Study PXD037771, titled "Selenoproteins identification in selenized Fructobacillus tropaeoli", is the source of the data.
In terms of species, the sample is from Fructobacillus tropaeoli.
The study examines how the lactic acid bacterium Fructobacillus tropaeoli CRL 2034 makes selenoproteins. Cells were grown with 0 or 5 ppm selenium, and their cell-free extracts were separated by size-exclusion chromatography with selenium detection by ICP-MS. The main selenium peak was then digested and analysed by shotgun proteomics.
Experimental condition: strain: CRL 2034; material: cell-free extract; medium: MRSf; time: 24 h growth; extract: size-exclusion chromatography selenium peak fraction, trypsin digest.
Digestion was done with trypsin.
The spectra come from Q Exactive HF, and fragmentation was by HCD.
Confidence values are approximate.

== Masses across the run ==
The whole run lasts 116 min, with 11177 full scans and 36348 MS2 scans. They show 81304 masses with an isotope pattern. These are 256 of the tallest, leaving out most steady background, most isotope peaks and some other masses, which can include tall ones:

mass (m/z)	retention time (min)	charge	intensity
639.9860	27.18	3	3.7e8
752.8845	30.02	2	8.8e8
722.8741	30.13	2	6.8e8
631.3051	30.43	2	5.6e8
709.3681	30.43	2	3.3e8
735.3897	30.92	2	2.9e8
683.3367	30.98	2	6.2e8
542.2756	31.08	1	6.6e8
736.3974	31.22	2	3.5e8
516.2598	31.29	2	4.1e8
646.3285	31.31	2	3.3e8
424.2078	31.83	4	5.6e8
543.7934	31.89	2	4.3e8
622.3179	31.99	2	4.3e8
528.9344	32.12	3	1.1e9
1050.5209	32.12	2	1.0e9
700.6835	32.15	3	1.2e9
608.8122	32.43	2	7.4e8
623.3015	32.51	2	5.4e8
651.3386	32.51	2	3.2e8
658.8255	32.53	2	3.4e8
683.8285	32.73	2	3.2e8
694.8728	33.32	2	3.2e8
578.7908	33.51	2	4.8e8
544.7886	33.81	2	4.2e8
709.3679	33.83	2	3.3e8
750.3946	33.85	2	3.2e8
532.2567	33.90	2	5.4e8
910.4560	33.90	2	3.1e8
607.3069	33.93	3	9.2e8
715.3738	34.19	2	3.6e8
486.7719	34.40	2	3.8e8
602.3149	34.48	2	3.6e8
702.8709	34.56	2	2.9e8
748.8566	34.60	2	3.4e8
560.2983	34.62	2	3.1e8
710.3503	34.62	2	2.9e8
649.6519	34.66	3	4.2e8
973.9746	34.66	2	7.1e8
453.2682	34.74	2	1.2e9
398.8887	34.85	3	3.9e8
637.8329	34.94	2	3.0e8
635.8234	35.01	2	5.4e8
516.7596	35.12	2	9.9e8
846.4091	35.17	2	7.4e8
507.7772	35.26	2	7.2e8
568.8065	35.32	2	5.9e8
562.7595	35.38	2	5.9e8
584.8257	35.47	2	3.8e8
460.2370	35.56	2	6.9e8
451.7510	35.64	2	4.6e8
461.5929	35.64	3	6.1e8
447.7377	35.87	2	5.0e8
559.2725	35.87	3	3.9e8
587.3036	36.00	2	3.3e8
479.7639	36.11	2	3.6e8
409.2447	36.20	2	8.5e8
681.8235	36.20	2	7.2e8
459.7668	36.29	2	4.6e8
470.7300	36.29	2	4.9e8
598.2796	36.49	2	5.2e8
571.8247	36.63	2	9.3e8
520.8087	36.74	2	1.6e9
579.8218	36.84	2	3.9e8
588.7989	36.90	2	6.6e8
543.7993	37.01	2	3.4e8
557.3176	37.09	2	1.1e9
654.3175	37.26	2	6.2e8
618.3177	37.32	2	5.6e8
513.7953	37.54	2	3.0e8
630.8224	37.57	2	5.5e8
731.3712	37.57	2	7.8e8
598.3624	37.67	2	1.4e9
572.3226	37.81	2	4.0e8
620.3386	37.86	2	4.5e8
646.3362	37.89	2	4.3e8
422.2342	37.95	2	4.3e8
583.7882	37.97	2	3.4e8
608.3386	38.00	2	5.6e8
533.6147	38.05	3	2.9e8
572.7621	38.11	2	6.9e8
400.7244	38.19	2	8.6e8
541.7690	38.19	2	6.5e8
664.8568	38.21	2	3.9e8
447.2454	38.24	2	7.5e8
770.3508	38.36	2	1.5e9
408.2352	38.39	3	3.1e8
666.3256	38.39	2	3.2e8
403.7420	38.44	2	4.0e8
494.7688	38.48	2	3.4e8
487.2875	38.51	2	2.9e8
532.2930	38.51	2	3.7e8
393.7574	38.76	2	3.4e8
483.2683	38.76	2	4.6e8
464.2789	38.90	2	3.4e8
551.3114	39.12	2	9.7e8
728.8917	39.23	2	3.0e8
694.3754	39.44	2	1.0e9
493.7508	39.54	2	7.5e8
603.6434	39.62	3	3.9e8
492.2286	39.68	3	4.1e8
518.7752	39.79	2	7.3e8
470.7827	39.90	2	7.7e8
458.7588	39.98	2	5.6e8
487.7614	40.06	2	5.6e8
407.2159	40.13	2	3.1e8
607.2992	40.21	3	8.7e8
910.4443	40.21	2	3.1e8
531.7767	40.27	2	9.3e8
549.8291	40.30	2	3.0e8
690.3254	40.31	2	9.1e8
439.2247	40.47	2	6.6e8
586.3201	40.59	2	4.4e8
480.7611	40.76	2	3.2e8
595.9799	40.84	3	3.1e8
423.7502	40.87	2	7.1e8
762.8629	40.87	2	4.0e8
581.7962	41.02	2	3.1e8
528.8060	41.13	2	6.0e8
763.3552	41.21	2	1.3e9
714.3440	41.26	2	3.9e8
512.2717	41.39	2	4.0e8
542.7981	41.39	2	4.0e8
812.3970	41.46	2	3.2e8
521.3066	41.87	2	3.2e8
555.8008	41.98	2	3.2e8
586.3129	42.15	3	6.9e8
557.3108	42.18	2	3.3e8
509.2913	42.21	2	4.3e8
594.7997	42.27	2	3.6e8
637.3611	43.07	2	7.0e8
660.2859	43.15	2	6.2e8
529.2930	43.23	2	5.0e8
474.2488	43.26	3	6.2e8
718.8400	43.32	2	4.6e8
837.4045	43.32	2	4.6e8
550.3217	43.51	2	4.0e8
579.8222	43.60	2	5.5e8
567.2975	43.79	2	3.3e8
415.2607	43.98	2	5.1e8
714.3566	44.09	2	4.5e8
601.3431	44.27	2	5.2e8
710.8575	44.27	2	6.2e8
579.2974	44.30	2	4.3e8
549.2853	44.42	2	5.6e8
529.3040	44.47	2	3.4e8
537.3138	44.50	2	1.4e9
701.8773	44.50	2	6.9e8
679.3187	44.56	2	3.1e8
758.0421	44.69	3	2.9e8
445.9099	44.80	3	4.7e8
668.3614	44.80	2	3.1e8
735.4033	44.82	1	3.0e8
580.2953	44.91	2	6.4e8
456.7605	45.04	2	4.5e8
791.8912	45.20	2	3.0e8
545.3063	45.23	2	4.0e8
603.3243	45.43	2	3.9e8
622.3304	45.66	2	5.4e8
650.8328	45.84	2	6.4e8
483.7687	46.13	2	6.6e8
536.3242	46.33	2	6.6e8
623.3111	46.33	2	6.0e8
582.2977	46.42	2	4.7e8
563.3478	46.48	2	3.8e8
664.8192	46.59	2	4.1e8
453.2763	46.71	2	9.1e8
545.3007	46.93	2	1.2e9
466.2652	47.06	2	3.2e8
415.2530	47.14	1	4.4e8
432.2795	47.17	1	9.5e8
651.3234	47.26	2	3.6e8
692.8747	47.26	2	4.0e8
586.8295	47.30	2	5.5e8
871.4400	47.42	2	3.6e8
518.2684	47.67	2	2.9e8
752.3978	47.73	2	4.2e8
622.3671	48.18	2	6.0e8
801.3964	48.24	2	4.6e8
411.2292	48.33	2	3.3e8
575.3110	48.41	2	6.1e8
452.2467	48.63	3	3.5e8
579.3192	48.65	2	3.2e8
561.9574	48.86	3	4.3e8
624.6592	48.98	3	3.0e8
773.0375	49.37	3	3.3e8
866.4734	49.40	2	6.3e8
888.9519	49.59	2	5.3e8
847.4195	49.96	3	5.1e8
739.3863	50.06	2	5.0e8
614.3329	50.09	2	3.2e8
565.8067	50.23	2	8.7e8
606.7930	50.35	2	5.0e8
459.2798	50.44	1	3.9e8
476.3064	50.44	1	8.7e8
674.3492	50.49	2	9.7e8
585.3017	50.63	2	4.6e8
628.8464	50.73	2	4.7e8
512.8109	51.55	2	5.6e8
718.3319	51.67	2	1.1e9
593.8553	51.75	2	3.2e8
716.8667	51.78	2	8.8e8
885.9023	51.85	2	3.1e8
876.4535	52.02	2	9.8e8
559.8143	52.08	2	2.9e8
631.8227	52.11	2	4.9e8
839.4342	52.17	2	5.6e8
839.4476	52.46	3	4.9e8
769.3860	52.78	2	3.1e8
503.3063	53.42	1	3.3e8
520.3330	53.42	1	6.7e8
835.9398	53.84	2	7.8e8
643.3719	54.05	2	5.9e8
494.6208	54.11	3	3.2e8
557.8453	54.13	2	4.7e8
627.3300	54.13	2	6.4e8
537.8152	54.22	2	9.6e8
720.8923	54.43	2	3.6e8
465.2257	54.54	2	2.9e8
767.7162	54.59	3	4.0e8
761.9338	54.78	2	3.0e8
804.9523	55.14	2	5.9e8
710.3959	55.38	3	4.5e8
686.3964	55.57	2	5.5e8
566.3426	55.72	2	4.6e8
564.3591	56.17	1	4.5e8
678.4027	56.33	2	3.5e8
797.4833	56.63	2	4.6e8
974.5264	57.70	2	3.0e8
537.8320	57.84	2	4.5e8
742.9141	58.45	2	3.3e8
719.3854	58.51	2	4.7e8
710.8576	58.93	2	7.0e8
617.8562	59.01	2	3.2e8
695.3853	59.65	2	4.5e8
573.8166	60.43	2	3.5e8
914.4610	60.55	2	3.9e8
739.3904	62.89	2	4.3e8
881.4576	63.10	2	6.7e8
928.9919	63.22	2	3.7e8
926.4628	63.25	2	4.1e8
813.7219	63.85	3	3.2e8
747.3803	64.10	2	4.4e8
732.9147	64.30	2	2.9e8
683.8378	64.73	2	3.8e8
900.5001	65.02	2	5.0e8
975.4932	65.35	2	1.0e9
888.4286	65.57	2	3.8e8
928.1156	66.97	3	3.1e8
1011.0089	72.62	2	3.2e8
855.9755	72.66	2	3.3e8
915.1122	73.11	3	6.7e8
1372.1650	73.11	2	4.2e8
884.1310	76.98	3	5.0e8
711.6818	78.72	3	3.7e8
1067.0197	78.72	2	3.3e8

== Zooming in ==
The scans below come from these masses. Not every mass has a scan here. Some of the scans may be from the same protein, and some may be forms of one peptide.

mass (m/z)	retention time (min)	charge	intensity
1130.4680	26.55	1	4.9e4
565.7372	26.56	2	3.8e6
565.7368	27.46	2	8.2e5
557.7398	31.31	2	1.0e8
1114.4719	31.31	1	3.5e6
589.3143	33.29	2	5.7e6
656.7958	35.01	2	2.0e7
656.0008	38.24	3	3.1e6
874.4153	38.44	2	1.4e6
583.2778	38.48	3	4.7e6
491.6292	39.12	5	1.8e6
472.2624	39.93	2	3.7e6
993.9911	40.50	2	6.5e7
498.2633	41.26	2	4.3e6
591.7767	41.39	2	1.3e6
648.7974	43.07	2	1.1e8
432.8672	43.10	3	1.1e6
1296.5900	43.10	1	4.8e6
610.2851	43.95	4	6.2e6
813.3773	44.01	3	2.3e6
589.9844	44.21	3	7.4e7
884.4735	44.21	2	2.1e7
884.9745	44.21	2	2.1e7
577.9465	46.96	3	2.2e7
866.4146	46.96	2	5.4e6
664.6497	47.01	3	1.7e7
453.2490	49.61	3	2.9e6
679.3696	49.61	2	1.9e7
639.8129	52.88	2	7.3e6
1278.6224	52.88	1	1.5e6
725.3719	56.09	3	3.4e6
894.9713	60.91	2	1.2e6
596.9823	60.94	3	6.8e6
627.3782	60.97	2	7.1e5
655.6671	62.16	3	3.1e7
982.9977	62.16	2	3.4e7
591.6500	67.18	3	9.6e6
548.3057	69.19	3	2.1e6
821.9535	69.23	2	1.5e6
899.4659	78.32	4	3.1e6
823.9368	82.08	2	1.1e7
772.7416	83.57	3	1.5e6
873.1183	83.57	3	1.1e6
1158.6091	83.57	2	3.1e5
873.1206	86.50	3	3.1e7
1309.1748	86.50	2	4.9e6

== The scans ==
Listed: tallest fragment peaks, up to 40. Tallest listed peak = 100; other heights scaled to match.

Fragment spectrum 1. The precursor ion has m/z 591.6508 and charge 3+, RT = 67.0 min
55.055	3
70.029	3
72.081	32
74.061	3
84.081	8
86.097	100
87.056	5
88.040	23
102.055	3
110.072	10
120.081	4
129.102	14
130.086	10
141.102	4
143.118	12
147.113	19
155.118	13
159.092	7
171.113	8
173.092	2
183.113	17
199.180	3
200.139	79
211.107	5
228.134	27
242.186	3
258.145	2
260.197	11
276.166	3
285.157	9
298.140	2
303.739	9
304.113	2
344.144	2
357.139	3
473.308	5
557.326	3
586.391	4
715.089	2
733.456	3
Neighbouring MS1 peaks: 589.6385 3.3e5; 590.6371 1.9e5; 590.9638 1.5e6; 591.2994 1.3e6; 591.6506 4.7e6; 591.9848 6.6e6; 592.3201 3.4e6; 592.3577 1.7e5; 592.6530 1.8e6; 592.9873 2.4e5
Peak identities:
147.113: y1 +K
74.061: y1^2
260.197: y2 +L
473.308: y5 +GGV
586.391: y6 +L
733.456: y7 +F
228.134: b2 +NL
285.157: b3 +G
129.102: y1-18
130.086: y1-17
242.186: y2-18
211.107: b2-17
87.056: a1
200.139: a2
143.118: int. LG-28
171.113: int. LG
173.092: int. TA
258.145: int. GLS
304.113: int. SDT
72.081: imm V
84.081: imm K-17
86.097: imm L/I
88.040: imm D
110.072: imm H
120.081: imm F
Peptide matches:
1) NLGLSDTAMHFLGGVLK 90%

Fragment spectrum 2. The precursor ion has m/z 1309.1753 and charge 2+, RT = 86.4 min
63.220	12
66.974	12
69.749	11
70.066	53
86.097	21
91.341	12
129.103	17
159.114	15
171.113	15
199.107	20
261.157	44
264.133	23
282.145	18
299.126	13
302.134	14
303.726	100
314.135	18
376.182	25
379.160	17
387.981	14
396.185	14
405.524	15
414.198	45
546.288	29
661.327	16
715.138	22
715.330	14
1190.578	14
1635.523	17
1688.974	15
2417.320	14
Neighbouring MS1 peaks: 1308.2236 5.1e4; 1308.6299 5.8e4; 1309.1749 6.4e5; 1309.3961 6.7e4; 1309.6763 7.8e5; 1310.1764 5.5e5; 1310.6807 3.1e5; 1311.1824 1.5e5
Peak identities:
261.157: y2 +NK
376.182: y3 +D
546.288: y5 +GI
661.327: y6 +D
302.134: b3 +SVD
715.330: b7
129.103: y1-18
159.114: a2
314.135: int. DPT
414.198: int. PTTN
70.066: imm P
86.097: imm L/I
Peptide matches:
1) SVDPTTNPYTALAAILSAGLDGIDNK 60%
2) something else 40%

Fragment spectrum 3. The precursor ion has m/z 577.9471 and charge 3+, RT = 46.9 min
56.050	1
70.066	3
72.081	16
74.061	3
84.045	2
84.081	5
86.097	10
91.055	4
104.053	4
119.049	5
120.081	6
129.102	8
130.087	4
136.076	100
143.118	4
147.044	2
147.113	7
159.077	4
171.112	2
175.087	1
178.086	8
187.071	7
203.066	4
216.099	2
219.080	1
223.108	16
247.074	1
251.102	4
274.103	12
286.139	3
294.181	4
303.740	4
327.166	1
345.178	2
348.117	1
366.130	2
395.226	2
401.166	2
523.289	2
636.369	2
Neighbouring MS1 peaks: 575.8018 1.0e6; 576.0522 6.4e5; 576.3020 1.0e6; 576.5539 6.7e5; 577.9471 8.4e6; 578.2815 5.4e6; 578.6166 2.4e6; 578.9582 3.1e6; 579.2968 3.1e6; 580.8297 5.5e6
Peak identities:
147.113: y1 +K
74.061: y1^2
294.181: y2 +F
395.226: y3 +T
523.289: y4 +Q
636.369: y5 +I
251.102: b2 +YS
366.130: b3 +D
129.102: y1-18
130.087: y1-17
348.117: b3-18
223.108: a2
143.118: int. AV-28
159.077: int. DA-28
171.112: int. AV
187.071: int. DA
203.066: int. SD
219.080: int. DM-28
247.074: int. DM
274.103: int. SDA
286.139: int. DAV
401.166: int. DAVD
72.081: imm V
84.045: imm Q-17
84.081: imm K-17
86.097: imm L/I
104.053: imm M
120.081: imm F
136.076: imm Y
Peptide matches:
1) YSDAVDMADKIQTFK 99%

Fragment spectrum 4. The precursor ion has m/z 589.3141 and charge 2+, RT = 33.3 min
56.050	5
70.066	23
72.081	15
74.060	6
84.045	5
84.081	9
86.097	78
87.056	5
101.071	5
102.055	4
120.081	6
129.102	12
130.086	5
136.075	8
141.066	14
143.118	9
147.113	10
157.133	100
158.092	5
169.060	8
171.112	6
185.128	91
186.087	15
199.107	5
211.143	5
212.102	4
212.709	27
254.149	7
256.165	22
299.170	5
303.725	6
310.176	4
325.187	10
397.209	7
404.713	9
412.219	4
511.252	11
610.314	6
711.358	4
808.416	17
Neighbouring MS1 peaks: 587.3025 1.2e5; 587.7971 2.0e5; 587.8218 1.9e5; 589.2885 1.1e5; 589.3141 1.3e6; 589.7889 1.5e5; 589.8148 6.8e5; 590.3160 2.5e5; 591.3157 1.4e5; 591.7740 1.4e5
Peak identities:
147.113: y1 +K
310.176: y2 +Y
397.209: y3 +S
511.252: y4 +N
610.314: y5 +V
711.358: y6 +T
808.416: y7 +P
404.713: y7^2
185.128: b2 +AL
256.165: b3 +A
129.102: y1-18
130.086: y1-17
157.133: a2
158.092: int. AN-28
171.112: int. PT-28
186.087: int. AN
199.107: int. PT
212.102: int. NP
299.170: int. LAN
412.219: int. NPTV
70.066: imm P
72.081: imm V
74.060: imm T
84.081: imm K-17
86.097: imm L/I
87.056: imm N
136.075: imm Y
Peptide matches:
1) ALANPTVNSYK 99%

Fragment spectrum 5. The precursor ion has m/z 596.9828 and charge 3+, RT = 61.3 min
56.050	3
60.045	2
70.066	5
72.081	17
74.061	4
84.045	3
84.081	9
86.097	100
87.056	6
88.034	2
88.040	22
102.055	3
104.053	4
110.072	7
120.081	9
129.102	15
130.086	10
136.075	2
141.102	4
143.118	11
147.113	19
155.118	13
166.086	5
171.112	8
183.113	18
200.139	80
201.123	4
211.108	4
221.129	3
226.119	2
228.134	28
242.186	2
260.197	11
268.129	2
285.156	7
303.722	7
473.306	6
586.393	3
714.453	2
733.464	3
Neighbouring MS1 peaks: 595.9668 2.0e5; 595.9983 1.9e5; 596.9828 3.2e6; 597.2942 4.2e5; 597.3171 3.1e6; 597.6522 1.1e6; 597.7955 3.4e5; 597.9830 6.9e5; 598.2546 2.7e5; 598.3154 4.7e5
Relative to scan 1, this peptide measures about 16.00 Da heavier. The peaks in common include scan 1's b2, b3, y1, y1^2, y2, y5, y6 and y7.
Peak identities:
147.113: y1 +K
74.061: y1^2
260.197: y2 +L
473.306: y5 +GGV
586.393: y6 +L
733.464: y7 +F
228.134: b2 +NL
285.156: b3 +G
129.102: y1-18
130.086: y1-17
242.186: y2-18
211.108: b2-17
268.129: b3-17
87.056: a1
200.139: a2
143.118: int. LG-28
171.112: int. LG
183.113: int. LS-18
201.123: int. LS
60.045: imm S
72.081: imm V
84.081: imm K-17
86.097: imm L/I
88.040: imm D
104.053: imm M
110.072: imm H
120.081: imm F
Peptide matches:
1) NLGLSDTAM[Oxidation]HFLGGVLK 90%

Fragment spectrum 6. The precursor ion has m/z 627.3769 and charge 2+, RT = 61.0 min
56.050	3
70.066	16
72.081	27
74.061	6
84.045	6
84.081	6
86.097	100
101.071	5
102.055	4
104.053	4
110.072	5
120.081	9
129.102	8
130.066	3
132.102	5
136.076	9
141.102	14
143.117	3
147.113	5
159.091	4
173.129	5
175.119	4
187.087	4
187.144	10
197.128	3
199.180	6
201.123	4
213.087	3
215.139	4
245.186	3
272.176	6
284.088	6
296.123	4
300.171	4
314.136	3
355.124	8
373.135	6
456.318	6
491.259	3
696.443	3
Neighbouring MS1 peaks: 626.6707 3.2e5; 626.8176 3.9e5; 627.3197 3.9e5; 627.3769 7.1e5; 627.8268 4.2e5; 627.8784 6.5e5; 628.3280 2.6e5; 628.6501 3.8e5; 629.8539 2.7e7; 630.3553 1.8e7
Peak identities:
132.102: y1 +L
245.186: y2 +L
696.443: b7
187.144: int. TL-28
197.128: int. TL-18
213.087: int. PD
215.139: int. TL
296.123: int. PDT-18
314.136: int. PDT
70.066: imm P
72.081: imm V
74.061: imm T
84.081: imm K-17
86.097: imm L/I
Peptide matches:
1) KAGIVNLPDTLL 35%
2) something else 65%

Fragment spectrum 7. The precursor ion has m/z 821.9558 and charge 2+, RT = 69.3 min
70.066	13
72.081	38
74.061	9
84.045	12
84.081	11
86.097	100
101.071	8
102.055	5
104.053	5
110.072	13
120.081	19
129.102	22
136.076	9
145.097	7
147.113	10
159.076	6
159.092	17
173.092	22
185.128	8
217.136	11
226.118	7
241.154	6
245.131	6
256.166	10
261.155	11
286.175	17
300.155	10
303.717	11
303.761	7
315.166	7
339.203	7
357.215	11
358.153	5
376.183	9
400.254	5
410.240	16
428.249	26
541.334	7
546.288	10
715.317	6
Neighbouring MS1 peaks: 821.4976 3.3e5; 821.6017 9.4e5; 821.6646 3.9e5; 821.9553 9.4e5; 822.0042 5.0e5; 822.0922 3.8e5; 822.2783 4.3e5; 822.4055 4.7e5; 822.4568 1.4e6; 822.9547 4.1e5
Peak identities:
147.113: y1 +K
261.155: y2 +N
376.183: y3 +D
546.288: y5 +GI
173.092: b2 +TA
286.175: b3 +L
357.215: b4 +A
428.249: b5 +A
541.334: b6 +I
129.102: y1-18
339.203: b4-18
410.240: b5-18
74.061: a1
145.097: a2
400.254: a5
159.076: int. SA
185.128: int. AL
256.166: int. ALA
84.081: imm K-17
86.097: imm L/I
Peptide matches:
1) TALAAILSAGLDGIDNK 99%

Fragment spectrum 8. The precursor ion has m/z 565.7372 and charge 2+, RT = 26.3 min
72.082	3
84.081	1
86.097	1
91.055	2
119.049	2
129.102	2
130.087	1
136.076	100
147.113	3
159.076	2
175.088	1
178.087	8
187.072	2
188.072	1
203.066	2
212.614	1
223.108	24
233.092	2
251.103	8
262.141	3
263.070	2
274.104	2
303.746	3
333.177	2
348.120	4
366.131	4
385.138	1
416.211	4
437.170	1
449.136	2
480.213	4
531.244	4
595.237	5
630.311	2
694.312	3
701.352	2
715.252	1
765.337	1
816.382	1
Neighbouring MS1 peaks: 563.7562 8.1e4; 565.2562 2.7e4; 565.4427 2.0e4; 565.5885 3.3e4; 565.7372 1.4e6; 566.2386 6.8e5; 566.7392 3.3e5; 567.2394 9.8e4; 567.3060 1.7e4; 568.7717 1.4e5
Against scan 3, the neutral mass is about 601.36 Da lighter. Recurring here: that scan's b2, b3 and y1.
Peak identities:
147.113: y1 +K
262.141: y2 +D
333.177: y3 +A
480.213: y4 +M[Oxidation]
595.237: y5 +D
694.312: y6 +V
765.337: y7 +A
251.103: b2 +YS
366.131: b3 +D
437.170: b4 +A
129.102: y1-18
130.087: y1-17
416.211: y4-64
531.244: y5-64
630.311: y6-64
701.352: y7-64
233.092: b2-18
348.120: b3-18
223.108: a2
159.076: int. DA-28
187.072: int. DA
203.066: int. SD
263.070: int. DM[Oxidation]
274.104: int. SDA
449.136: int. DM[Oxidation]AD
72.082: imm V
84.081: imm K-17
136.076: imm Y
Peptide matches:
1) YSDAVDM[Oxidation]ADK 99%

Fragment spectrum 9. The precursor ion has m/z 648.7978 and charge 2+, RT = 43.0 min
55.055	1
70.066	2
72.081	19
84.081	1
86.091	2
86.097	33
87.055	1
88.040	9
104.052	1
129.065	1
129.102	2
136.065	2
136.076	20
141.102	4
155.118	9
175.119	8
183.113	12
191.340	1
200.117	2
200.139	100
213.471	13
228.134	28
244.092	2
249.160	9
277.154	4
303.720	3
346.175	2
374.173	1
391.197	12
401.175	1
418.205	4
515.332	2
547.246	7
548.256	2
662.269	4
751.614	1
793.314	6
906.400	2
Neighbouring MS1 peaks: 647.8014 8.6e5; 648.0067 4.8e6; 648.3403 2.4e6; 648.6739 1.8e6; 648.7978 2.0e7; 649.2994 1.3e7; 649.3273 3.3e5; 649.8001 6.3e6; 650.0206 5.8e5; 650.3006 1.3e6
Peak identities:
175.119: y1 +R
418.205: y3 +NE
547.246: y4 +E
662.269: y5 +D
793.314: y6 +M
906.400: y7 +L
228.134: b2 +NI
391.197: b3 +Y
401.175: y3-17
374.173: b3-17
87.055: a1
200.139: a2
244.092: int. EN
249.160: int. IY-28
277.154: int. IY
86.097: imm L/I
88.040: imm D
104.052: imm M
136.076: imm Y
Peptide matches:
1) NIYLMDENER 99%

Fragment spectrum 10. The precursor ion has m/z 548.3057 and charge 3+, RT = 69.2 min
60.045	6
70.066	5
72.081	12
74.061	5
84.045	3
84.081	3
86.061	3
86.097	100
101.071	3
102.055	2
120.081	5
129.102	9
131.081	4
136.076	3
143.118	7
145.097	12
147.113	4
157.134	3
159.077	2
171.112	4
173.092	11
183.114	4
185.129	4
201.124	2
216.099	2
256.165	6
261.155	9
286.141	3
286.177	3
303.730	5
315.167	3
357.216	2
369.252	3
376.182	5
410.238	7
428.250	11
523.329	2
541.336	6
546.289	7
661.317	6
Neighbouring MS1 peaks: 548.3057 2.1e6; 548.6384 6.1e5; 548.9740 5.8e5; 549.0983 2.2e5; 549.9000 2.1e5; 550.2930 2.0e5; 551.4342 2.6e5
Same neutral mass as scan 7, in a different charge state and at about the same time. Recurring here: scan 7's b3, b4, b5, b6, y1, y2, y3 and y5.
Peak identities:
147.113: y1 +K
74.061: y1^2
261.155: y2 +N
131.081: y2^2
376.182: y3 +D
546.289: y5 +GI
661.317: y6 +D
173.092: b2 +TA
286.177: b3 +L
357.216: b4 +A
428.250: b5 +A
541.336: b6 +I
129.102: y1-18
410.238: b5-18
523.329: b6-18
145.097: a2
143.118: int. GL-28
157.134: int. AL-28
159.077: int. SA
171.112: int. GL
183.114: int. LS-18
185.129: int. AL
201.124: int. LS
216.099: int. SAG
256.165: int. ALA
286.141: int. GLD
369.252: int. LAAI
60.045: imm S
84.081: imm K-17
86.097: imm L/I
Peptide matches:
1) TALAAILSAGLDGIDNK 99%

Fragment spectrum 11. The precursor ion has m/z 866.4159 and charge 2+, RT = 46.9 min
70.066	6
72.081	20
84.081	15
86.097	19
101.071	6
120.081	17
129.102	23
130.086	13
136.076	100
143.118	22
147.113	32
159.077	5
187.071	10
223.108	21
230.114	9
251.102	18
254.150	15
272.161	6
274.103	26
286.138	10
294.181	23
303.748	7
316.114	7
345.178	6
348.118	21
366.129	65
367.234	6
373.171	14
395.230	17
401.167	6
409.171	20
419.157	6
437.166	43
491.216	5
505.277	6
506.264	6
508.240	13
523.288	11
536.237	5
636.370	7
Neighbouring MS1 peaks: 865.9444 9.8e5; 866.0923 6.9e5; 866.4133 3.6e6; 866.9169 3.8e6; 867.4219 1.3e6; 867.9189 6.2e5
Same neutral mass as scan 3, at another charge and at about the same time. Shared peaks include scan 3's b2, b3, y1, y2, y3, y4 and y5.
Peak identities:
147.113: y1 +K
294.181: y2 +F
395.230: y3 +T
523.288: y4 +Q
636.370: y5 +I
251.102: b2 +YS
366.129: b3 +D
437.166: b4 +A
536.237: b5 +V
129.102: y1-18
130.086: y1-17
505.277: y4-18
506.264: y4-17
348.118: b3-18
419.157: b4-18
223.108: a2
409.171: a4
508.240: a5
159.077: int. DA-28
187.071: int. DA
230.114: int. QT
274.103: int. SDA
286.138: int. DAV
373.171: int. SDAV
401.167: int. DAVD
72.081: imm V
84.081: imm K-17
86.097: imm L/I
101.071: imm Q
120.081: imm F
136.076: imm Y
Peptide matches:
1) YSDAVDMADKIQTFK 99%

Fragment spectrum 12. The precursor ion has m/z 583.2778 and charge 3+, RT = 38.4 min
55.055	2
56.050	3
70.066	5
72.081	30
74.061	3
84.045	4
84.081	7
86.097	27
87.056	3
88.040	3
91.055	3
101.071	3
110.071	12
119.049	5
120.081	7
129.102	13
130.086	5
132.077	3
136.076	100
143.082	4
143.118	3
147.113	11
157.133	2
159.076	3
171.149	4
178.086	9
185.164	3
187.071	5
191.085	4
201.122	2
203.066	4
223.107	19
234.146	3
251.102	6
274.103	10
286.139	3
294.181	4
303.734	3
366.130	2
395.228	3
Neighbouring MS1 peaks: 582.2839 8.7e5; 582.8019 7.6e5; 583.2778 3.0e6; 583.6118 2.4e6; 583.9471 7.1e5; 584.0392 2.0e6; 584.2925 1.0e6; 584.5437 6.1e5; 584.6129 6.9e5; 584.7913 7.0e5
Against scan 3, this peptide measures about 15.99 Da heavier. Recurring here: that scan's b2, b3, y1, y1^2, y2 and y3.
Peak identities:
147.113: y1 +K
74.061: y1^2
294.181: y2 +F
395.228: y3 +T
251.102: b2 +YS
366.130: b3 +D
129.102: y1-18
130.086: y1-17
223.107: a2
159.076: int. DA-28
187.071: int. DA
203.066: int. SD
274.103: int. SDA
286.139: int. DAV
72.081: imm V
84.045: imm Q-17
84.081: imm K-17
86.097: imm L/I
88.040: imm D
101.071: imm Q
120.081: imm F
136.076: imm Y
Peptide matches:
1) YSDAVDM[Oxidation]ADKIQTFK 90%

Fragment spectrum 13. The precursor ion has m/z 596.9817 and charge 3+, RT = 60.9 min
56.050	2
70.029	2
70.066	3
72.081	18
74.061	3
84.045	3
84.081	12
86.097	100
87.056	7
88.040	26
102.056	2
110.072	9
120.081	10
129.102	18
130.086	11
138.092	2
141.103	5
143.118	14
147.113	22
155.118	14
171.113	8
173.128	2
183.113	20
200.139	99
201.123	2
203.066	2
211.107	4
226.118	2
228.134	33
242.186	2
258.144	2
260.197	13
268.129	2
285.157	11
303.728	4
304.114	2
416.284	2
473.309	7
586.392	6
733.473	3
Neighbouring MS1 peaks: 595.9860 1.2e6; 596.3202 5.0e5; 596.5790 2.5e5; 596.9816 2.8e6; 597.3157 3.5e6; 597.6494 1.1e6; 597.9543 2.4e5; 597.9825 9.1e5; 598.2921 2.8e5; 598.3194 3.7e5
The same precursor as scan 5 and at about the same time. The peaks in common include that scan's b2, b3, y1, y1^2, y2, y5 and y6.
Peak identities:
147.113: y1 +K
74.061: y1^2
260.197: y2 +L
416.284: y4 +GV
473.309: y5 +G
586.392: y6 +L
228.134: b2 +NL
285.157: b3 +G
129.102: y1-18
130.086: y1-17
242.186: y2-18
211.107: b2-17
268.129: b3-17
87.056: a1
200.139: a2
143.118: int. LG-28
171.113: int. LG
173.128: int. LS-28
183.113: int. LS-18
201.123: int. LS
203.066: int. SD
258.144: int. GLS
304.114: int. SDT
72.081: imm V
84.081: imm K-17
86.097: imm L/I
88.040: imm D
110.072: imm H
120.081: imm F
Peptide matches:
1) NLGLSDTAM[Oxidation]HFLGGVLK 99%

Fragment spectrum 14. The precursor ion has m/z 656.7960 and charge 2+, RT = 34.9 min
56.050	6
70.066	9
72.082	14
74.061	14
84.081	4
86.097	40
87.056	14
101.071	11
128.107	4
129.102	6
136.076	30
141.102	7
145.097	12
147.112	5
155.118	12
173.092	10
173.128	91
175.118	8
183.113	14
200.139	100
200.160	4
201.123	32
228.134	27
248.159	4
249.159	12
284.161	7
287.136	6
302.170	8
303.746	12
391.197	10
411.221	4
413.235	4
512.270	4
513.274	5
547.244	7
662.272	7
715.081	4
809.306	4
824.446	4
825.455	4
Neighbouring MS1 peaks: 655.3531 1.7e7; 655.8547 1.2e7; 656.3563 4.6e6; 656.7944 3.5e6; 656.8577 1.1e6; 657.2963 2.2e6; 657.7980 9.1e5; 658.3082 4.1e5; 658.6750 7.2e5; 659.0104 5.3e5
Compared with scan 9, this peptide measures about 16.00 Da heavier. Recurring here: that scan's b2, b3, y1, y4 and y5. Moved by the same mass: scan 9's y6 to 809.306.
Peak identities:
175.118: y1 +R
547.244: y4 +ENE
662.272: y5 +D
809.306: y6 +M[Oxidation]
228.134: b2 +NI
391.197: b3 +Y
287.136: y2-17
87.056: a1
200.139: a2
86.097: imm L/I
136.076: imm Y
Peptide matches:
1) NIYLM[Oxidation]DENER 99%

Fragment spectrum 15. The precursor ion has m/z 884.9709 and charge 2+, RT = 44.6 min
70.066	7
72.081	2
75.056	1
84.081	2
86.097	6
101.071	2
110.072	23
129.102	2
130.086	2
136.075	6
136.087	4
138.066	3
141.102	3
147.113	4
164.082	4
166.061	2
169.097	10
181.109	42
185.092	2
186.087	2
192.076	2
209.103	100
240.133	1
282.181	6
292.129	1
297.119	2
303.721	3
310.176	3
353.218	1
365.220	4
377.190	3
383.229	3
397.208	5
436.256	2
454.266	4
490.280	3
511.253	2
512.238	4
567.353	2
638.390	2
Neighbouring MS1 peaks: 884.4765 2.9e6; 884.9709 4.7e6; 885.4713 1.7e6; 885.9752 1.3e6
Peak identities:
147.113: y1 +K
310.176: y2 +Y
397.208: y3 +S
511.253: y4 +N
209.103: b2 +HA
377.190: b4 +PA
490.280: b5 +L
129.102: y1-18
130.086: y1-17
181.109: a2
141.102: int. AP-28
169.097: int. AP
186.087: int. AN
240.133: int. APA
282.181: int. PAL
353.218: int. APAL
383.229: int. PALT
454.266: int. PALTA
567.353: int. PALTAL
70.066: imm P
72.081: imm V
84.081: imm K-17
86.097: imm L/I
110.072: imm H
136.075: imm Y
Peptide matches:
1) HAPALTALANPTVNSYK isolated at M+1 55%
2) HAPALTALANPTVN[Deamidated]SYK 5%
3) something else 40%

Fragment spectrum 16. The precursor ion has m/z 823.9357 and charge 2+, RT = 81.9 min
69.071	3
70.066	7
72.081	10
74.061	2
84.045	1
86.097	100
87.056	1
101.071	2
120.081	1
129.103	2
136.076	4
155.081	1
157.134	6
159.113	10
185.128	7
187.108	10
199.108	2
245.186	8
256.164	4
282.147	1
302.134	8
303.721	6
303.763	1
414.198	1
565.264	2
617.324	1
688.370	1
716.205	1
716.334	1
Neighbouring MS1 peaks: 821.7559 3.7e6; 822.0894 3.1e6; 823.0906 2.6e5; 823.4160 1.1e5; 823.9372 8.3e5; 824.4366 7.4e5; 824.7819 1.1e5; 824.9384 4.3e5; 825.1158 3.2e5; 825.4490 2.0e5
Peak identities: none made
Peptide matches: no reliable match

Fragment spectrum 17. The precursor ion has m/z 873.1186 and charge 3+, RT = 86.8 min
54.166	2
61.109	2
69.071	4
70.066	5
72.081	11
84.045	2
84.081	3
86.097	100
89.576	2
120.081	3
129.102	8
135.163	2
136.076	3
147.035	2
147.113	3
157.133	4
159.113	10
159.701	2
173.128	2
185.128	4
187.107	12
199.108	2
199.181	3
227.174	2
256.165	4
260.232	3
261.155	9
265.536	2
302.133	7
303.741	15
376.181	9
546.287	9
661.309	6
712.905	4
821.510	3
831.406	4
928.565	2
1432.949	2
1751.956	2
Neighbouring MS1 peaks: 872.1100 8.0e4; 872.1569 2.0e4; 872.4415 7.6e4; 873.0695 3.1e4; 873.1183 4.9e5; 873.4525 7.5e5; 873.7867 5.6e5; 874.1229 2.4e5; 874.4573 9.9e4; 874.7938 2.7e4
Against scan 7, this peptide measures about 974.44 Da heavier. Shared peaks include that scan's y1, y2, y3 and y5.
Peak identities:
147.113: y1 +K
261.155: y2 +N
376.181: y3 +D
546.287: y5 +GI
661.309: y6 +D
187.107: b2 +SV
302.133: b3 +D
129.102: y1-18
159.113: a2
157.133: int. AL-28
185.128: int. AL
199.108: int. PT
199.181: int. IL-28
227.174: int. IL
256.165: int. ALA
70.066: imm P
72.081: imm V
84.081: imm K-17
86.097: imm L/I
136.076: imm Y
Peptide matches:
1) SVDPTTNPYTALAAILSAGLDGIDNK 90%

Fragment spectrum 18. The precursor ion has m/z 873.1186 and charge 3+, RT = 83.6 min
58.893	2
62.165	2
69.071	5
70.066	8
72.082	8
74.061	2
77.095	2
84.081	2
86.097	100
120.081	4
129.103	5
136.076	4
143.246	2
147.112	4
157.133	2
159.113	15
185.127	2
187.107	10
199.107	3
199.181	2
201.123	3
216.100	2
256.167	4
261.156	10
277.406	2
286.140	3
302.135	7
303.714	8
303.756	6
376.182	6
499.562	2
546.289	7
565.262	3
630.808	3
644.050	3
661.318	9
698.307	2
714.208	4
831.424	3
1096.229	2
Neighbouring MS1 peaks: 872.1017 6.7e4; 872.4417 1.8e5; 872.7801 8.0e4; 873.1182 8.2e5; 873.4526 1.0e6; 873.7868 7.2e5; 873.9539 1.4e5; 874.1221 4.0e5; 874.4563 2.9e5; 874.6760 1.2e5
Same precursor as scan 17, but 3 min earlier. The peaks in common include that scan's b2, b3, y1, y2, y3, y5 and y6.
Peak identities:
147.112: y1 +K
74.061: y1^2
261.156: y2 +N
376.182: y3 +D
546.289: y5 +GI
661.318: y6 +D
831.424: y8 +GL
187.107: b2 +SV
302.135: b3 +D
129.103: y1-18
698.307: b7-17
159.113: a2
157.133: int. AL-28
185.127: int. AL
199.107: int. PT
201.123: int. LS
216.100: int. TN
256.167: int. ALA
286.140: int. GLD
70.066: imm P
72.082: imm V
84.081: imm K-17
86.097: imm L/I
136.076: imm Y
Peptide matches:
1) SVDPTTNPYTALAAILSAGLDGIDNK 90%

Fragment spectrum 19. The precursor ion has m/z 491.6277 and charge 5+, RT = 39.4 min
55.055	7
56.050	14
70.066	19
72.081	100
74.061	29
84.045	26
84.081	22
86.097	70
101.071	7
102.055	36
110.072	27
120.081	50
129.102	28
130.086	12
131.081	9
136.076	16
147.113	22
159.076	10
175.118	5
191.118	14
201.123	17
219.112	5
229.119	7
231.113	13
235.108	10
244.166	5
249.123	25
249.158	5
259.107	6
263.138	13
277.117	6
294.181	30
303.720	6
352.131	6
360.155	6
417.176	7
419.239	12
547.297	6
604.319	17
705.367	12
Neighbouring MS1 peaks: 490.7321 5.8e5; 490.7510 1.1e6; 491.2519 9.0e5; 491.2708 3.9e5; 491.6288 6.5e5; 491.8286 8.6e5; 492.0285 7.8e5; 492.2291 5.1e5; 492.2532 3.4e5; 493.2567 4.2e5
Peak identities:
147.113: y1 +K
74.061: y1^2
294.181: y2 +F
352.131: b3 +M[Oxidation]GF
129.102: y1-18
130.086: y1-17
417.176: b4-64
72.081: imm V
84.045: imm E-18
84.081: imm K-17
101.071: imm Q
102.055: imm E
110.072: imm H
120.081: imm F
Peptide matches:
1) M[Oxidation]GFEVEAAHHEVAAGQHEVDFK 60%
2) something else 40%

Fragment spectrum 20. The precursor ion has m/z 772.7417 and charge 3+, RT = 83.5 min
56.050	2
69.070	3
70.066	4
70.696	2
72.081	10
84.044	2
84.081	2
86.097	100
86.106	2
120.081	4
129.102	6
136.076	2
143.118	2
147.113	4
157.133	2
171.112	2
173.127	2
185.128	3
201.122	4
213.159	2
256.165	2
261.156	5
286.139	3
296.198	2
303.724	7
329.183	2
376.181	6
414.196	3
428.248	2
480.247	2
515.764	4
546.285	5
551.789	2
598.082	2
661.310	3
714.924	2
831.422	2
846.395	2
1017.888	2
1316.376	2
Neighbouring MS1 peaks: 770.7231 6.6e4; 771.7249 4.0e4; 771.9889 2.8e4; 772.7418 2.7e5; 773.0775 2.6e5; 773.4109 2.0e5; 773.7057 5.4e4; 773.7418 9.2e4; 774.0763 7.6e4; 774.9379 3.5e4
Compared with scan 17, the neutral mass is about 301.13 Da lighter. Shared peaks include that scan's y1, y2, y3, y5 and y6.
Peak identities:
147.113: y1 +K
261.156: y2 +N
376.181: y3 +D
546.285: y5 +GI
661.310: y6 +D
831.422: y8 +GL
551.789: y11^2 +LSA
414.196: b4
846.395: b8
129.102: y1-18
171.112: a2
157.133: int. AL-28
173.127: int. LS-28
185.128: int. AL
201.122: int. LS
256.165: int. ALA
286.139: int. GLD
329.183: int. LSAG
70.066: imm P
84.081: imm K-17
86.097: imm L/I
136.076: imm Y
Peptide matches:
1) PTTNPYTALAAILSAGLDGIDNK 90%

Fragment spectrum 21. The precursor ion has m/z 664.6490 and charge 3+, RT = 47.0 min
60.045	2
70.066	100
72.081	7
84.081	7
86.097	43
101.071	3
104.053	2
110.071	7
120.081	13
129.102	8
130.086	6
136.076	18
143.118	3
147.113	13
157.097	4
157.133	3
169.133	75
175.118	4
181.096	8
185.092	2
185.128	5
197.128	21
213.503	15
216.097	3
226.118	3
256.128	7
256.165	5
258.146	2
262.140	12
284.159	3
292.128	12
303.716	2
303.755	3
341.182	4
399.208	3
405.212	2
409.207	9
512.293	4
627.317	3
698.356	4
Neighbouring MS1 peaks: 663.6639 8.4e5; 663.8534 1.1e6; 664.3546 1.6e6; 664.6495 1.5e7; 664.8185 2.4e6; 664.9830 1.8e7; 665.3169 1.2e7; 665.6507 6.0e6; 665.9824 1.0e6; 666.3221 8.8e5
Peak identities:
147.113: y1 +K
262.140: y2 +D
409.207: y3 +F
197.128: b2 +PV
284.159: b3 +S
341.182: b4 +G
129.102: y1-18
130.086: y1-17
169.133: a2
256.165: a3
216.097: int. TN
258.146: int. SGI
60.045: imm S
70.066: imm P
72.081: imm V
84.081: imm K-17
86.097: imm L/I
104.053: imm M
110.071: imm H
120.081: imm F
Peptide matches:
1) PVSGINGSGMHTNMSLFDK 85%
2) something else 15%

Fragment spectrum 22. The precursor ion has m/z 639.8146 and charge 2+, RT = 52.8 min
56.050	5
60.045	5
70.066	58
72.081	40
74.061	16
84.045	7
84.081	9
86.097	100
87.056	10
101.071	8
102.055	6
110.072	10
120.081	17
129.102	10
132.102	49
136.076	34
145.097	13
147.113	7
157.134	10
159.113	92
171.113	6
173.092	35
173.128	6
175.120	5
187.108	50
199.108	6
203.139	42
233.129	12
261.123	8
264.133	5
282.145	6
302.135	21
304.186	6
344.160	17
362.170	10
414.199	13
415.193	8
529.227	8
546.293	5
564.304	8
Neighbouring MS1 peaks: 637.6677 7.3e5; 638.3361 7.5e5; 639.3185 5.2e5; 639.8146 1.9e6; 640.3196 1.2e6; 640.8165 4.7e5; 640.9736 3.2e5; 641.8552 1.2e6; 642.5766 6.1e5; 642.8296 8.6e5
Peak identities:
132.102: y1 +L
203.139: y2 +A
304.186: y3 +T
564.304: y5 +PY
187.108: b2 +SV
302.135: b3 +D
546.293: y5-18
60.045: a1
159.113: a2
145.097: int. TA-28
171.113: int. PT-28
173.092: int. TA
199.108: int. PT
233.129: int. PY-28
261.123: int. PY
344.160: int. PYT-18
362.170: int. PYT
414.199: int. PTTN
70.066: imm P
72.081: imm V
74.061: imm T
86.097: imm L/I
87.056: imm N
136.076: imm Y
Peptide matches:
1) SVDPTTNPYTAL 99%

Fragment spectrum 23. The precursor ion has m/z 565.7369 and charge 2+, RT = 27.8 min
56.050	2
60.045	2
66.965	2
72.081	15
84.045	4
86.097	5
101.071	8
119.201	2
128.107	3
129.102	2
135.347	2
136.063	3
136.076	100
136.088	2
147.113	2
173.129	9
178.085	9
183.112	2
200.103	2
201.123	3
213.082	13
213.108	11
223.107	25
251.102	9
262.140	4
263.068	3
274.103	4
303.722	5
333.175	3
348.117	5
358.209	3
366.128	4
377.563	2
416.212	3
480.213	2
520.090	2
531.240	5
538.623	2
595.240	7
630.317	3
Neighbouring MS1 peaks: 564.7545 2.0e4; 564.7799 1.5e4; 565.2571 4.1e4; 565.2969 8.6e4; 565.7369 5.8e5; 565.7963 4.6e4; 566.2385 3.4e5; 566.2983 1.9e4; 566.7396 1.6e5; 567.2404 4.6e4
The same precursor as scan 8. Recurring here: scan 8's b2, b3, y1, y2, y3, y4 and y5.
Peak identities:
147.113: y1 +K
262.140: y2 +D
333.175: y3 +A
480.213: y4 +M[Oxidation]
595.240: y5 +D
251.102: b2 +YS
366.128: b3 +D
129.102: y1-18
416.212: y4-64
531.240: y5-64
348.117: b3-18
223.107: a2
263.068: int. DM[Oxidation]
274.103: int. SDA
60.045: imm S
72.081: imm V
136.076: imm Y
Peptide matches:
1) YSDAVDM[Oxidation]ADK 99%

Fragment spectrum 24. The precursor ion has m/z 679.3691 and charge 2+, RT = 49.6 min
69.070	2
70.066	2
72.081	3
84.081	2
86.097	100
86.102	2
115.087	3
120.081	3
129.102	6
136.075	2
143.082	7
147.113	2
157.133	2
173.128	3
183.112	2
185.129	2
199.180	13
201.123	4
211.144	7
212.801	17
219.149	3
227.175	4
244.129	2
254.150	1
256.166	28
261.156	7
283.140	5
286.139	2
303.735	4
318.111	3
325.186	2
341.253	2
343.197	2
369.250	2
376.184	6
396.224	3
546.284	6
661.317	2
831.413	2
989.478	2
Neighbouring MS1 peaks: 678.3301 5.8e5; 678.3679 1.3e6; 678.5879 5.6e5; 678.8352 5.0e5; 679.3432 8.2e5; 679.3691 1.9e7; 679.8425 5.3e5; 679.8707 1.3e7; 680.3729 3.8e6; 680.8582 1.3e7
Compared with scan 10, this peptide measures about 285.17 Da lighter. Shared peaks include that scan's y1, y2, y3, y5 and y6. Moved by the same mass: scan 10's b5 to 143.082 (b2 here), b6 to 256.166 (b3 here).
Peak identities:
147.113: y1 +K
261.156: y2 +N
376.184: y3 +D
546.284: y5 +GI
661.317: y6 +D
143.082: b2 +AA
256.166: b3 +I
369.250: b4 +L
129.102: y1-18
244.129: y2-17
115.087: a2
341.253: a4
157.133: int. AI-28
173.128: int. LS-28
183.112: int. LS-18
185.129: int. AI
199.180: int. IL-28
201.123: int. LS
227.175: int. IL
286.139: int. GLD
84.081: imm K-17
86.097: imm L/I
Peptide matches:
1) AAILSAGLDGIDNK 99%

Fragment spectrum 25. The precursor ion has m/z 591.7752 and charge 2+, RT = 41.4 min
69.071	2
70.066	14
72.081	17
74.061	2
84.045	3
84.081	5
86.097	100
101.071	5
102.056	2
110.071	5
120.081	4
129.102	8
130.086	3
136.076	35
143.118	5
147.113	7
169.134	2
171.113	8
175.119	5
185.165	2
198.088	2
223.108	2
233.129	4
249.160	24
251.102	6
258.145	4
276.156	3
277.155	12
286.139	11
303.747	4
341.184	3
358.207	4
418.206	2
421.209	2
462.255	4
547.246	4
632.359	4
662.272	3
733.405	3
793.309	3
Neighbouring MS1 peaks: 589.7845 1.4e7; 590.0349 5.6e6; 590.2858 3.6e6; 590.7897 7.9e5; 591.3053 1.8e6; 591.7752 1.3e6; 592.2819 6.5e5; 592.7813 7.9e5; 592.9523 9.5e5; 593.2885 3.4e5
Compared with scan 9, the neutral mass is about 114.05 Da lighter. Recurring here: that scan's y1, y3, y4, y5 and y6. Shifted by that mass: scan 9's b3 to 277.155 (b2 here).
Peak identities:
175.119: y1 +R
418.206: y3 +NE
547.246: y4 +E
662.272: y5 +D
793.309: y6 +M
277.155: b2 +IY
249.160: a2
84.045: imm E-18
86.097: imm L/I
102.056: imm E
136.076: imm Y
Peptide matches:
1) IYLMDENER 85%
2) something else 15%

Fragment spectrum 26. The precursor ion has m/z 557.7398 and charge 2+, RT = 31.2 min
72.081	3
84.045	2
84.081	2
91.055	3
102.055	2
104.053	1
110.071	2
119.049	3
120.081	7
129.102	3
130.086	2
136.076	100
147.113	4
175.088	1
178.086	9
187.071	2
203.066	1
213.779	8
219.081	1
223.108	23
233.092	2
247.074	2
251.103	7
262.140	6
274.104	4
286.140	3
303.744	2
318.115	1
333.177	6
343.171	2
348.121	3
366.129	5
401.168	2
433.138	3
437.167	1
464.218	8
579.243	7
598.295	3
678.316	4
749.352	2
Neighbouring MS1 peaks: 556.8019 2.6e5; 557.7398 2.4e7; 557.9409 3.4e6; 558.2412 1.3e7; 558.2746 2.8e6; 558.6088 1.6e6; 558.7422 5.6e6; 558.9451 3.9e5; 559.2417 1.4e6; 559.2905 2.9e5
Compared with scan 23, this peptide measures about 15.99 Da lighter. Shared peaks include that scan's b2, b3, y1, y2 and y3. Moved by the same mass: scan 23's y4 to 464.218, y5 to 579.243.
Peak identities:
147.113: y1 +K
262.140: y2 +D
333.177: y3 +A
464.218: y4 +M
579.243: y5 +D
678.316: y6 +V
749.352: y7 +A
251.103: b2 +YS
366.129: b3 +D
437.167: b4 +A
129.102: y1-18
130.086: y1-17
233.092: b2-18
348.121: b3-18
223.108: a2
187.071: int. DA
203.066: int. SD
219.081: int. DM-28
247.074: int. DM
274.104: int. SDA
286.140: int. DAV
401.168: int. DAVD
433.138: int. DMAD
72.081: imm V
84.081: imm K-17
104.053: imm M
136.076: imm Y
Peptide matches:
1) YSDAVDMADK 99%

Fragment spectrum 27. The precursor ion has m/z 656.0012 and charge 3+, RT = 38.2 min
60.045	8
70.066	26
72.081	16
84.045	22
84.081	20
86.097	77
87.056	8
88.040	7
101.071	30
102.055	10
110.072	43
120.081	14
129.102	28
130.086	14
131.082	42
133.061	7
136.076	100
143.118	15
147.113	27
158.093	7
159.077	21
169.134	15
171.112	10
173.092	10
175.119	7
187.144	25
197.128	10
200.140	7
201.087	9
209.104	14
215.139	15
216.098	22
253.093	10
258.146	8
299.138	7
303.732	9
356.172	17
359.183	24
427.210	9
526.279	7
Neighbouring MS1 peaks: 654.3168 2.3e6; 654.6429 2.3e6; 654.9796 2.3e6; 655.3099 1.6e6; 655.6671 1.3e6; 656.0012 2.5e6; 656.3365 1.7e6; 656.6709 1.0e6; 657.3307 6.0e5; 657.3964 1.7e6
Peak identities:
147.113: y1 +K
356.172: b3 +FAH
427.210: b4 +A
526.279: b5 +V
129.102: y1-18
130.086: y1-17
258.146: y2-18
60.045: imm S
72.081: imm V
84.045: imm E-18
84.081: imm K-17
86.097: imm L/I
88.040: imm D
101.071: imm Q
102.055: imm E
110.072: imm H
120.081: imm F
Peptide matches:
1) FAHAVLDQQLQDHSVEK isolated at M+1 50%
2) SAGLDGIDNKLEPSAHVDK 10%
3) something else 40%

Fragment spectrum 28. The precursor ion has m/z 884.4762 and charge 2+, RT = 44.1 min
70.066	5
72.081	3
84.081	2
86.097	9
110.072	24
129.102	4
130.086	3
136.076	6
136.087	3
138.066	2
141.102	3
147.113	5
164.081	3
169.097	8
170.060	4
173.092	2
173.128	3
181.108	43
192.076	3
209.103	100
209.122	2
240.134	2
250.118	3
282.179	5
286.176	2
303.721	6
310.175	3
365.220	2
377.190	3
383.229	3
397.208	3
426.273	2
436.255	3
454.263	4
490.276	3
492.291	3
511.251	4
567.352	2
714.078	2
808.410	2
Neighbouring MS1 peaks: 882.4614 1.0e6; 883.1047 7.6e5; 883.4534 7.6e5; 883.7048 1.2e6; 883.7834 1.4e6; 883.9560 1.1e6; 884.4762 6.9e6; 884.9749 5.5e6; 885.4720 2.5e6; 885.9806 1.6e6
Compared with scan 4, the neutral mass is about 590.32 Da heavier. Shared peaks include that scan's y1, y2, y3, y4 and y7.
Peak identities:
147.113: y1 +K
310.175: y2 +Y
397.208: y3 +S
511.251: y4 +N
808.410: y7 +PTV
209.103: b2 +HA
377.190: b4 +PA
490.276: b5 +L
129.102: y1-18
130.086: y1-17
181.108: a2
141.102: int. AP-28
169.097: int. AP
173.092: int. TA
240.134: int. APA
282.179: int. PAL
286.176: int. ALT
383.229: int. PALT
454.263: int. PALTA
567.352: int. PALTAL
70.066: imm P
72.081: imm V
84.081: imm K-17
86.097: imm L/I
110.072: imm H
136.076: imm Y
Peptide matches:
1) HAPALTALANPTVNSYK 99%

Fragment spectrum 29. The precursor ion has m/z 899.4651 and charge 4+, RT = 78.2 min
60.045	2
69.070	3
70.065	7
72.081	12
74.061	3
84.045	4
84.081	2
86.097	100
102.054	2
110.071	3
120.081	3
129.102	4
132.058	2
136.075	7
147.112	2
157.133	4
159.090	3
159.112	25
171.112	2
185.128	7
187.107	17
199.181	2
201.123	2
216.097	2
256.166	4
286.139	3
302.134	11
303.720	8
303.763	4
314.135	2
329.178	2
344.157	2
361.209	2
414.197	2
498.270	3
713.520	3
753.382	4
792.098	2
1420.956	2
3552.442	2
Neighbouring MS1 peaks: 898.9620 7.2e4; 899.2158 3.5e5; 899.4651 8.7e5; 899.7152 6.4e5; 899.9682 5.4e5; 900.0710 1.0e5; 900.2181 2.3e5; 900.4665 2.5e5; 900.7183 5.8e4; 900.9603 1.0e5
Peak identities:
147.112: y1 +K
74.061: y1^2
361.209: y3 +VD
498.270: y4 +H
753.382: y7 +PSA
187.107: b2 +SV
302.134: b3 +D
129.102: y1-18
60.045: a1
159.112: a2
157.133: int. AL-28
171.112: int. GL
185.128: int. AL
201.123: int. LS
216.097: int. TN
256.166: int. ALA
286.139: int. GLD
314.135: int. DPT
414.197: int. PTTN
70.065: imm P
72.081: imm V
84.045: imm E-18
84.081: imm K-17
86.097: imm L/I
102.054: imm E
110.071: imm H
136.075: imm Y
Peptide matches:
1) SVDPTTNPYTALAAILSAGLDGIDNKLEPSAHVDK isolated at M+1 60%
2) something else 40%

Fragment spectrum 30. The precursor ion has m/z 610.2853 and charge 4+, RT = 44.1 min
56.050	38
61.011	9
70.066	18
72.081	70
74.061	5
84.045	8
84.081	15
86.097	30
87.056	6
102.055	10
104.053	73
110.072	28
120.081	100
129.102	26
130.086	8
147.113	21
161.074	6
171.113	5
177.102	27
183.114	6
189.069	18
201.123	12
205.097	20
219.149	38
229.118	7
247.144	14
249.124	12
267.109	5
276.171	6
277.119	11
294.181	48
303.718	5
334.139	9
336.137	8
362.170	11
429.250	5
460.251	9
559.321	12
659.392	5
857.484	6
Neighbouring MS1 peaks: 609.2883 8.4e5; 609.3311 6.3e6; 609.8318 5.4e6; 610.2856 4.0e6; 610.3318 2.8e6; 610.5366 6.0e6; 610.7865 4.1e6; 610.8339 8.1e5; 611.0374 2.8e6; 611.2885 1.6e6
Peak identities:
147.113: y1 +K
74.061: y1^2
294.181: y2 +F
189.069: b2 +MG
336.137: b3 +F
129.102: y1-18
130.086: y1-17
276.171: y2-18
161.074: a2
171.113: int. VA
177.102: int. GF-28
201.123: int. EV-28
205.097: int. GF
229.118: int. EV
249.124: int. FE-28
267.109: int. HE
277.119: int. FE
334.139: int. GFE
362.170: int. VDF
72.081: imm V
84.045: imm E-18
84.081: imm K-17
102.055: imm E
104.053: imm M
110.072: imm H
120.081: imm F
Peptide matches:
1) MGFEVEAAHHEVAAGQHEVDFK 60%
2) something else 40%

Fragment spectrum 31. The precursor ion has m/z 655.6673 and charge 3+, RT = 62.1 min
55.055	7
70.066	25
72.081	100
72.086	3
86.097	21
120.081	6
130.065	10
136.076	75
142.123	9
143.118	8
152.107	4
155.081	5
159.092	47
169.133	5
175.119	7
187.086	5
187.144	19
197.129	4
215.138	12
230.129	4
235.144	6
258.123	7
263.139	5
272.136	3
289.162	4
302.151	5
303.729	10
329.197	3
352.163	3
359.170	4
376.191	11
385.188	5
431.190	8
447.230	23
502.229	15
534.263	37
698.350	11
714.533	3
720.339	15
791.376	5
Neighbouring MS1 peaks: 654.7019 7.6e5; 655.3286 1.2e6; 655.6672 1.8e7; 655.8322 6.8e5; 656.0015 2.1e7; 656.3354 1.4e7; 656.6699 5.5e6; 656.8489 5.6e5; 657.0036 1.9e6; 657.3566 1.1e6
Peak identities:
175.119: y1 +R
289.162: y2 +N
376.191: y3 +S
447.230: y4 +A
534.263: y5 +S
720.339: y6 +W
791.376: y7 +A
215.138: b2 +LT
272.136: y2-17
359.170: y3-17
352.163: y6-17^2
197.129: b2-18
698.350: b7-18
187.144: a2
155.081: int. PG
230.129: int. AW-28
235.144: int. VY-28
258.123: int. AW
263.139: int. VY
302.151: int. PGF
431.190: int. PGFE
502.229: int. PGFEA
70.066: imm P
72.081: imm V
86.097: imm L/I
120.081: imm F
136.076: imm Y
159.092: imm W
Peptide matches:
1) LTPGFEAPVYVAWSASNR 90%

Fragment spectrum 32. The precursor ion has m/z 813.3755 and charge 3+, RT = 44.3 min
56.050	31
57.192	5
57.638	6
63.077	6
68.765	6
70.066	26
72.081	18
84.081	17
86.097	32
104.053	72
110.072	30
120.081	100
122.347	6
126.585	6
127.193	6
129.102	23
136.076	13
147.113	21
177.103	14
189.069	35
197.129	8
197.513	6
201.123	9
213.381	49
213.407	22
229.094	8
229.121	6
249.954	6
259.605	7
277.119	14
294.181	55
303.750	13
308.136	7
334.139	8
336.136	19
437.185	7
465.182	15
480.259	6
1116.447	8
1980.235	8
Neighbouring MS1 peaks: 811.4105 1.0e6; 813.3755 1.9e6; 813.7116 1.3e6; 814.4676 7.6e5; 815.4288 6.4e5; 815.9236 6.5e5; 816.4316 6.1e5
Peak identities:
147.113: y1 +K
294.181: y2 +F
189.069: b2 +MG
336.136: b3 +F
465.182: b4 +E
129.102: y1-18
437.185: a4
277.119: int. FE
334.139: int. GFE
72.081: imm V
84.081: imm K-17
104.053: imm M
110.072: imm H
120.081: imm F
Peptide matches:
1) MGFEVEAAHHEVAAGQHEVDFK 60%
2) something else 40%

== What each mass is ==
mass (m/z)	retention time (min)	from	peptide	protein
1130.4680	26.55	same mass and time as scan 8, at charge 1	YSDAVDM[Oxidation]ADK	Glutamine synthetase (A0A3F3GY18)
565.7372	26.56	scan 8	YSDAVDM[Oxidation]ADK	Glutamine synthetase (A0A3F3GY18)
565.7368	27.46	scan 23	YSDAVDM[Oxidation]ADK	Glutamine synthetase (A0A3F3GY18)
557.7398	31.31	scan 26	YSDAVDMADK	Glutamine synthetase (A0A3F3GY18)
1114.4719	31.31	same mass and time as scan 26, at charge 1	YSDAVDMADK	Glutamine synthetase (A0A3F3GY18)
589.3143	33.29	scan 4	ALANPTVNSYK	Glutamine synthetase (A0A3F3GY18)
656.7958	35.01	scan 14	NIYLM[Oxidation]DENER	Glutamine synthetase (A0A3F3GY18)
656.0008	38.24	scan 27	FAHAVLDQQLQDHSVEK isolated at M+1 (uncertain)	-
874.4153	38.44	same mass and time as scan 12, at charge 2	YSDAVDM[Oxidation]ADKIQTFK	Glutamine synthetase (A0A3F3GY18)
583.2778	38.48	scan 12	YSDAVDM[Oxidation]ADKIQTFK	Glutamine synthetase (A0A3F3GY18)
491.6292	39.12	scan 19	M[Oxidation]GFEVEAAHHEVAAGQHEVDFK (uncertain)	Glutamine synthetase (A0A3F3GY18), if the peptide is right
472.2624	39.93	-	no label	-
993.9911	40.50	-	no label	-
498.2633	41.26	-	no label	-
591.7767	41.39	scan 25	IYLMDENER	Glutamine synthetase (A0A3F3GY18)
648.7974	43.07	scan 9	NIYLMDENER	Glutamine synthetase (A0A3F3GY18)
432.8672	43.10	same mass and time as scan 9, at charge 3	NIYLMDENER	Glutamine synthetase (A0A3F3GY18)
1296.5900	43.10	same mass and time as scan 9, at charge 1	NIYLMDENER	Glutamine synthetase (A0A3F3GY18)
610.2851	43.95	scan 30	MGFEVEAAHHEVAAGQHEVDFK (uncertain)	Glutamine synthetase (A0A3F3GY18), if the peptide is right
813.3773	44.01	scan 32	MGFEVEAAHHEVAAGQHEVDFK (uncertain)	Glutamine synthetase (A0A3F3GY18), if the peptide is right
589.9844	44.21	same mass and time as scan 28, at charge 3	HAPALTALANPTVNSYK	Glutamine synthetase (A0A3F3GY18)
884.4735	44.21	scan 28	HAPALTALANPTVNSYK	Glutamine synthetase (A0A3F3GY18)
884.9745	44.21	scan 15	HAPALTALANPTVNSYK isolated at M+1 (uncertain)	Glutamine synthetase (A0A3F3GY18), if the peptide is right
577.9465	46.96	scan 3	YSDAVDMADKIQTFK	Glutamine synthetase (A0A3F3GY18)
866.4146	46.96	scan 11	YSDAVDMADKIQTFK	Glutamine synthetase (A0A3F3GY18)
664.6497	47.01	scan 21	PVSGINGSGMHTNMSLFDK	Glutamine synthetase (A0A3F3GY18)
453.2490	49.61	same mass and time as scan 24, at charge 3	AAILSAGLDGIDNK	Glutamine synthetase (A0A3F3GY18)
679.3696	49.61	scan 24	AAILSAGLDGIDNK	Glutamine synthetase (A0A3F3GY18)
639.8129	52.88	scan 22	SVDPTTNPYTAL	Glutamine synthetase (A0A3F3GY18)
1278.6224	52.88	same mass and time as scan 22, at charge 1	SVDPTTNPYTAL	Glutamine synthetase (A0A3F3GY18)
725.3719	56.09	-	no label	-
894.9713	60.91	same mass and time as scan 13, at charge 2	NLGLSDTAM[Oxidation]HFLGGVLK	Glutamine synthetase (A0A3F3GY18)
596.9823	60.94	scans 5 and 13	NLGLSDTAM[Oxidation]HFLGGVLK	Glutamine synthetase (A0A3F3GY18)
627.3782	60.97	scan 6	KAGIVNLPDTLL (only a guess)	Glutamine synthetase (A0A3F3GY18), if the peptide is right
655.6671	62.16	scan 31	LTPGFEAPVYVAWSASNR	Glutamine synthetase (A0A3F3GY18)
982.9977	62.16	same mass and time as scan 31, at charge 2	LTPGFEAPVYVAWSASNR	Glutamine synthetase (A0A3F3GY18)
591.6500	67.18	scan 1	NLGLSDTAMHFLGGVLK	Glutamine synthetase (A0A3F3GY18)
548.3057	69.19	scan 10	TALAAILSAGLDGIDNK	Glutamine synthetase (A0A3F3GY18)
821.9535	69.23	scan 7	TALAAILSAGLDGIDNK	Glutamine synthetase (A0A3F3GY18)
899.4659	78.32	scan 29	SVDPTTNPYTALAAILSAGLDGIDNKLEPSAHVDK isolated at M+1 (uncertain)	Glutamine synthetase (A0A3F3GY18), if the peptide is right
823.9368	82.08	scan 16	no label	-
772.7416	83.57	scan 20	PTTNPYTALAAILSAGLDGIDNK	Glutamine synthetase (A0A3F3GY18)
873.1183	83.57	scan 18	SVDPTTNPYTALAAILSAGLDGIDNK	Glutamine synthetase (A0A3F3GY18)
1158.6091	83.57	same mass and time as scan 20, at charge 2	PTTNPYTALAAILSAGLDGIDNK	Glutamine synthetase (A0A3F3GY18)
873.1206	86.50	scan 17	SVDPTTNPYTALAAILSAGLDGIDNK	Glutamine synthetase (A0A3F3GY18)
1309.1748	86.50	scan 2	SVDPTTNPYTALAAILSAGLDGIDNK (uncertain)	Glutamine synthetase (A0A3F3GY18), if the peptide is right

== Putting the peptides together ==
- Scans 1, 3, 4, 5, 7, 8, 9, 10, 11, 12, 13, 14, 17, 18, 20, 21, 22, 23, 24, 25, 26, 28 and 31: 14 peptides of Glutamine synthetase (FTRO_0021440, A0A3F3GY18). These scans cover residues 205-219, 239-257, 270-303, 305-322, 342-367 and 377-386 of its 450 residues. Scans 2, 6, 15, 19, 29, 30 and 32 may belong here too.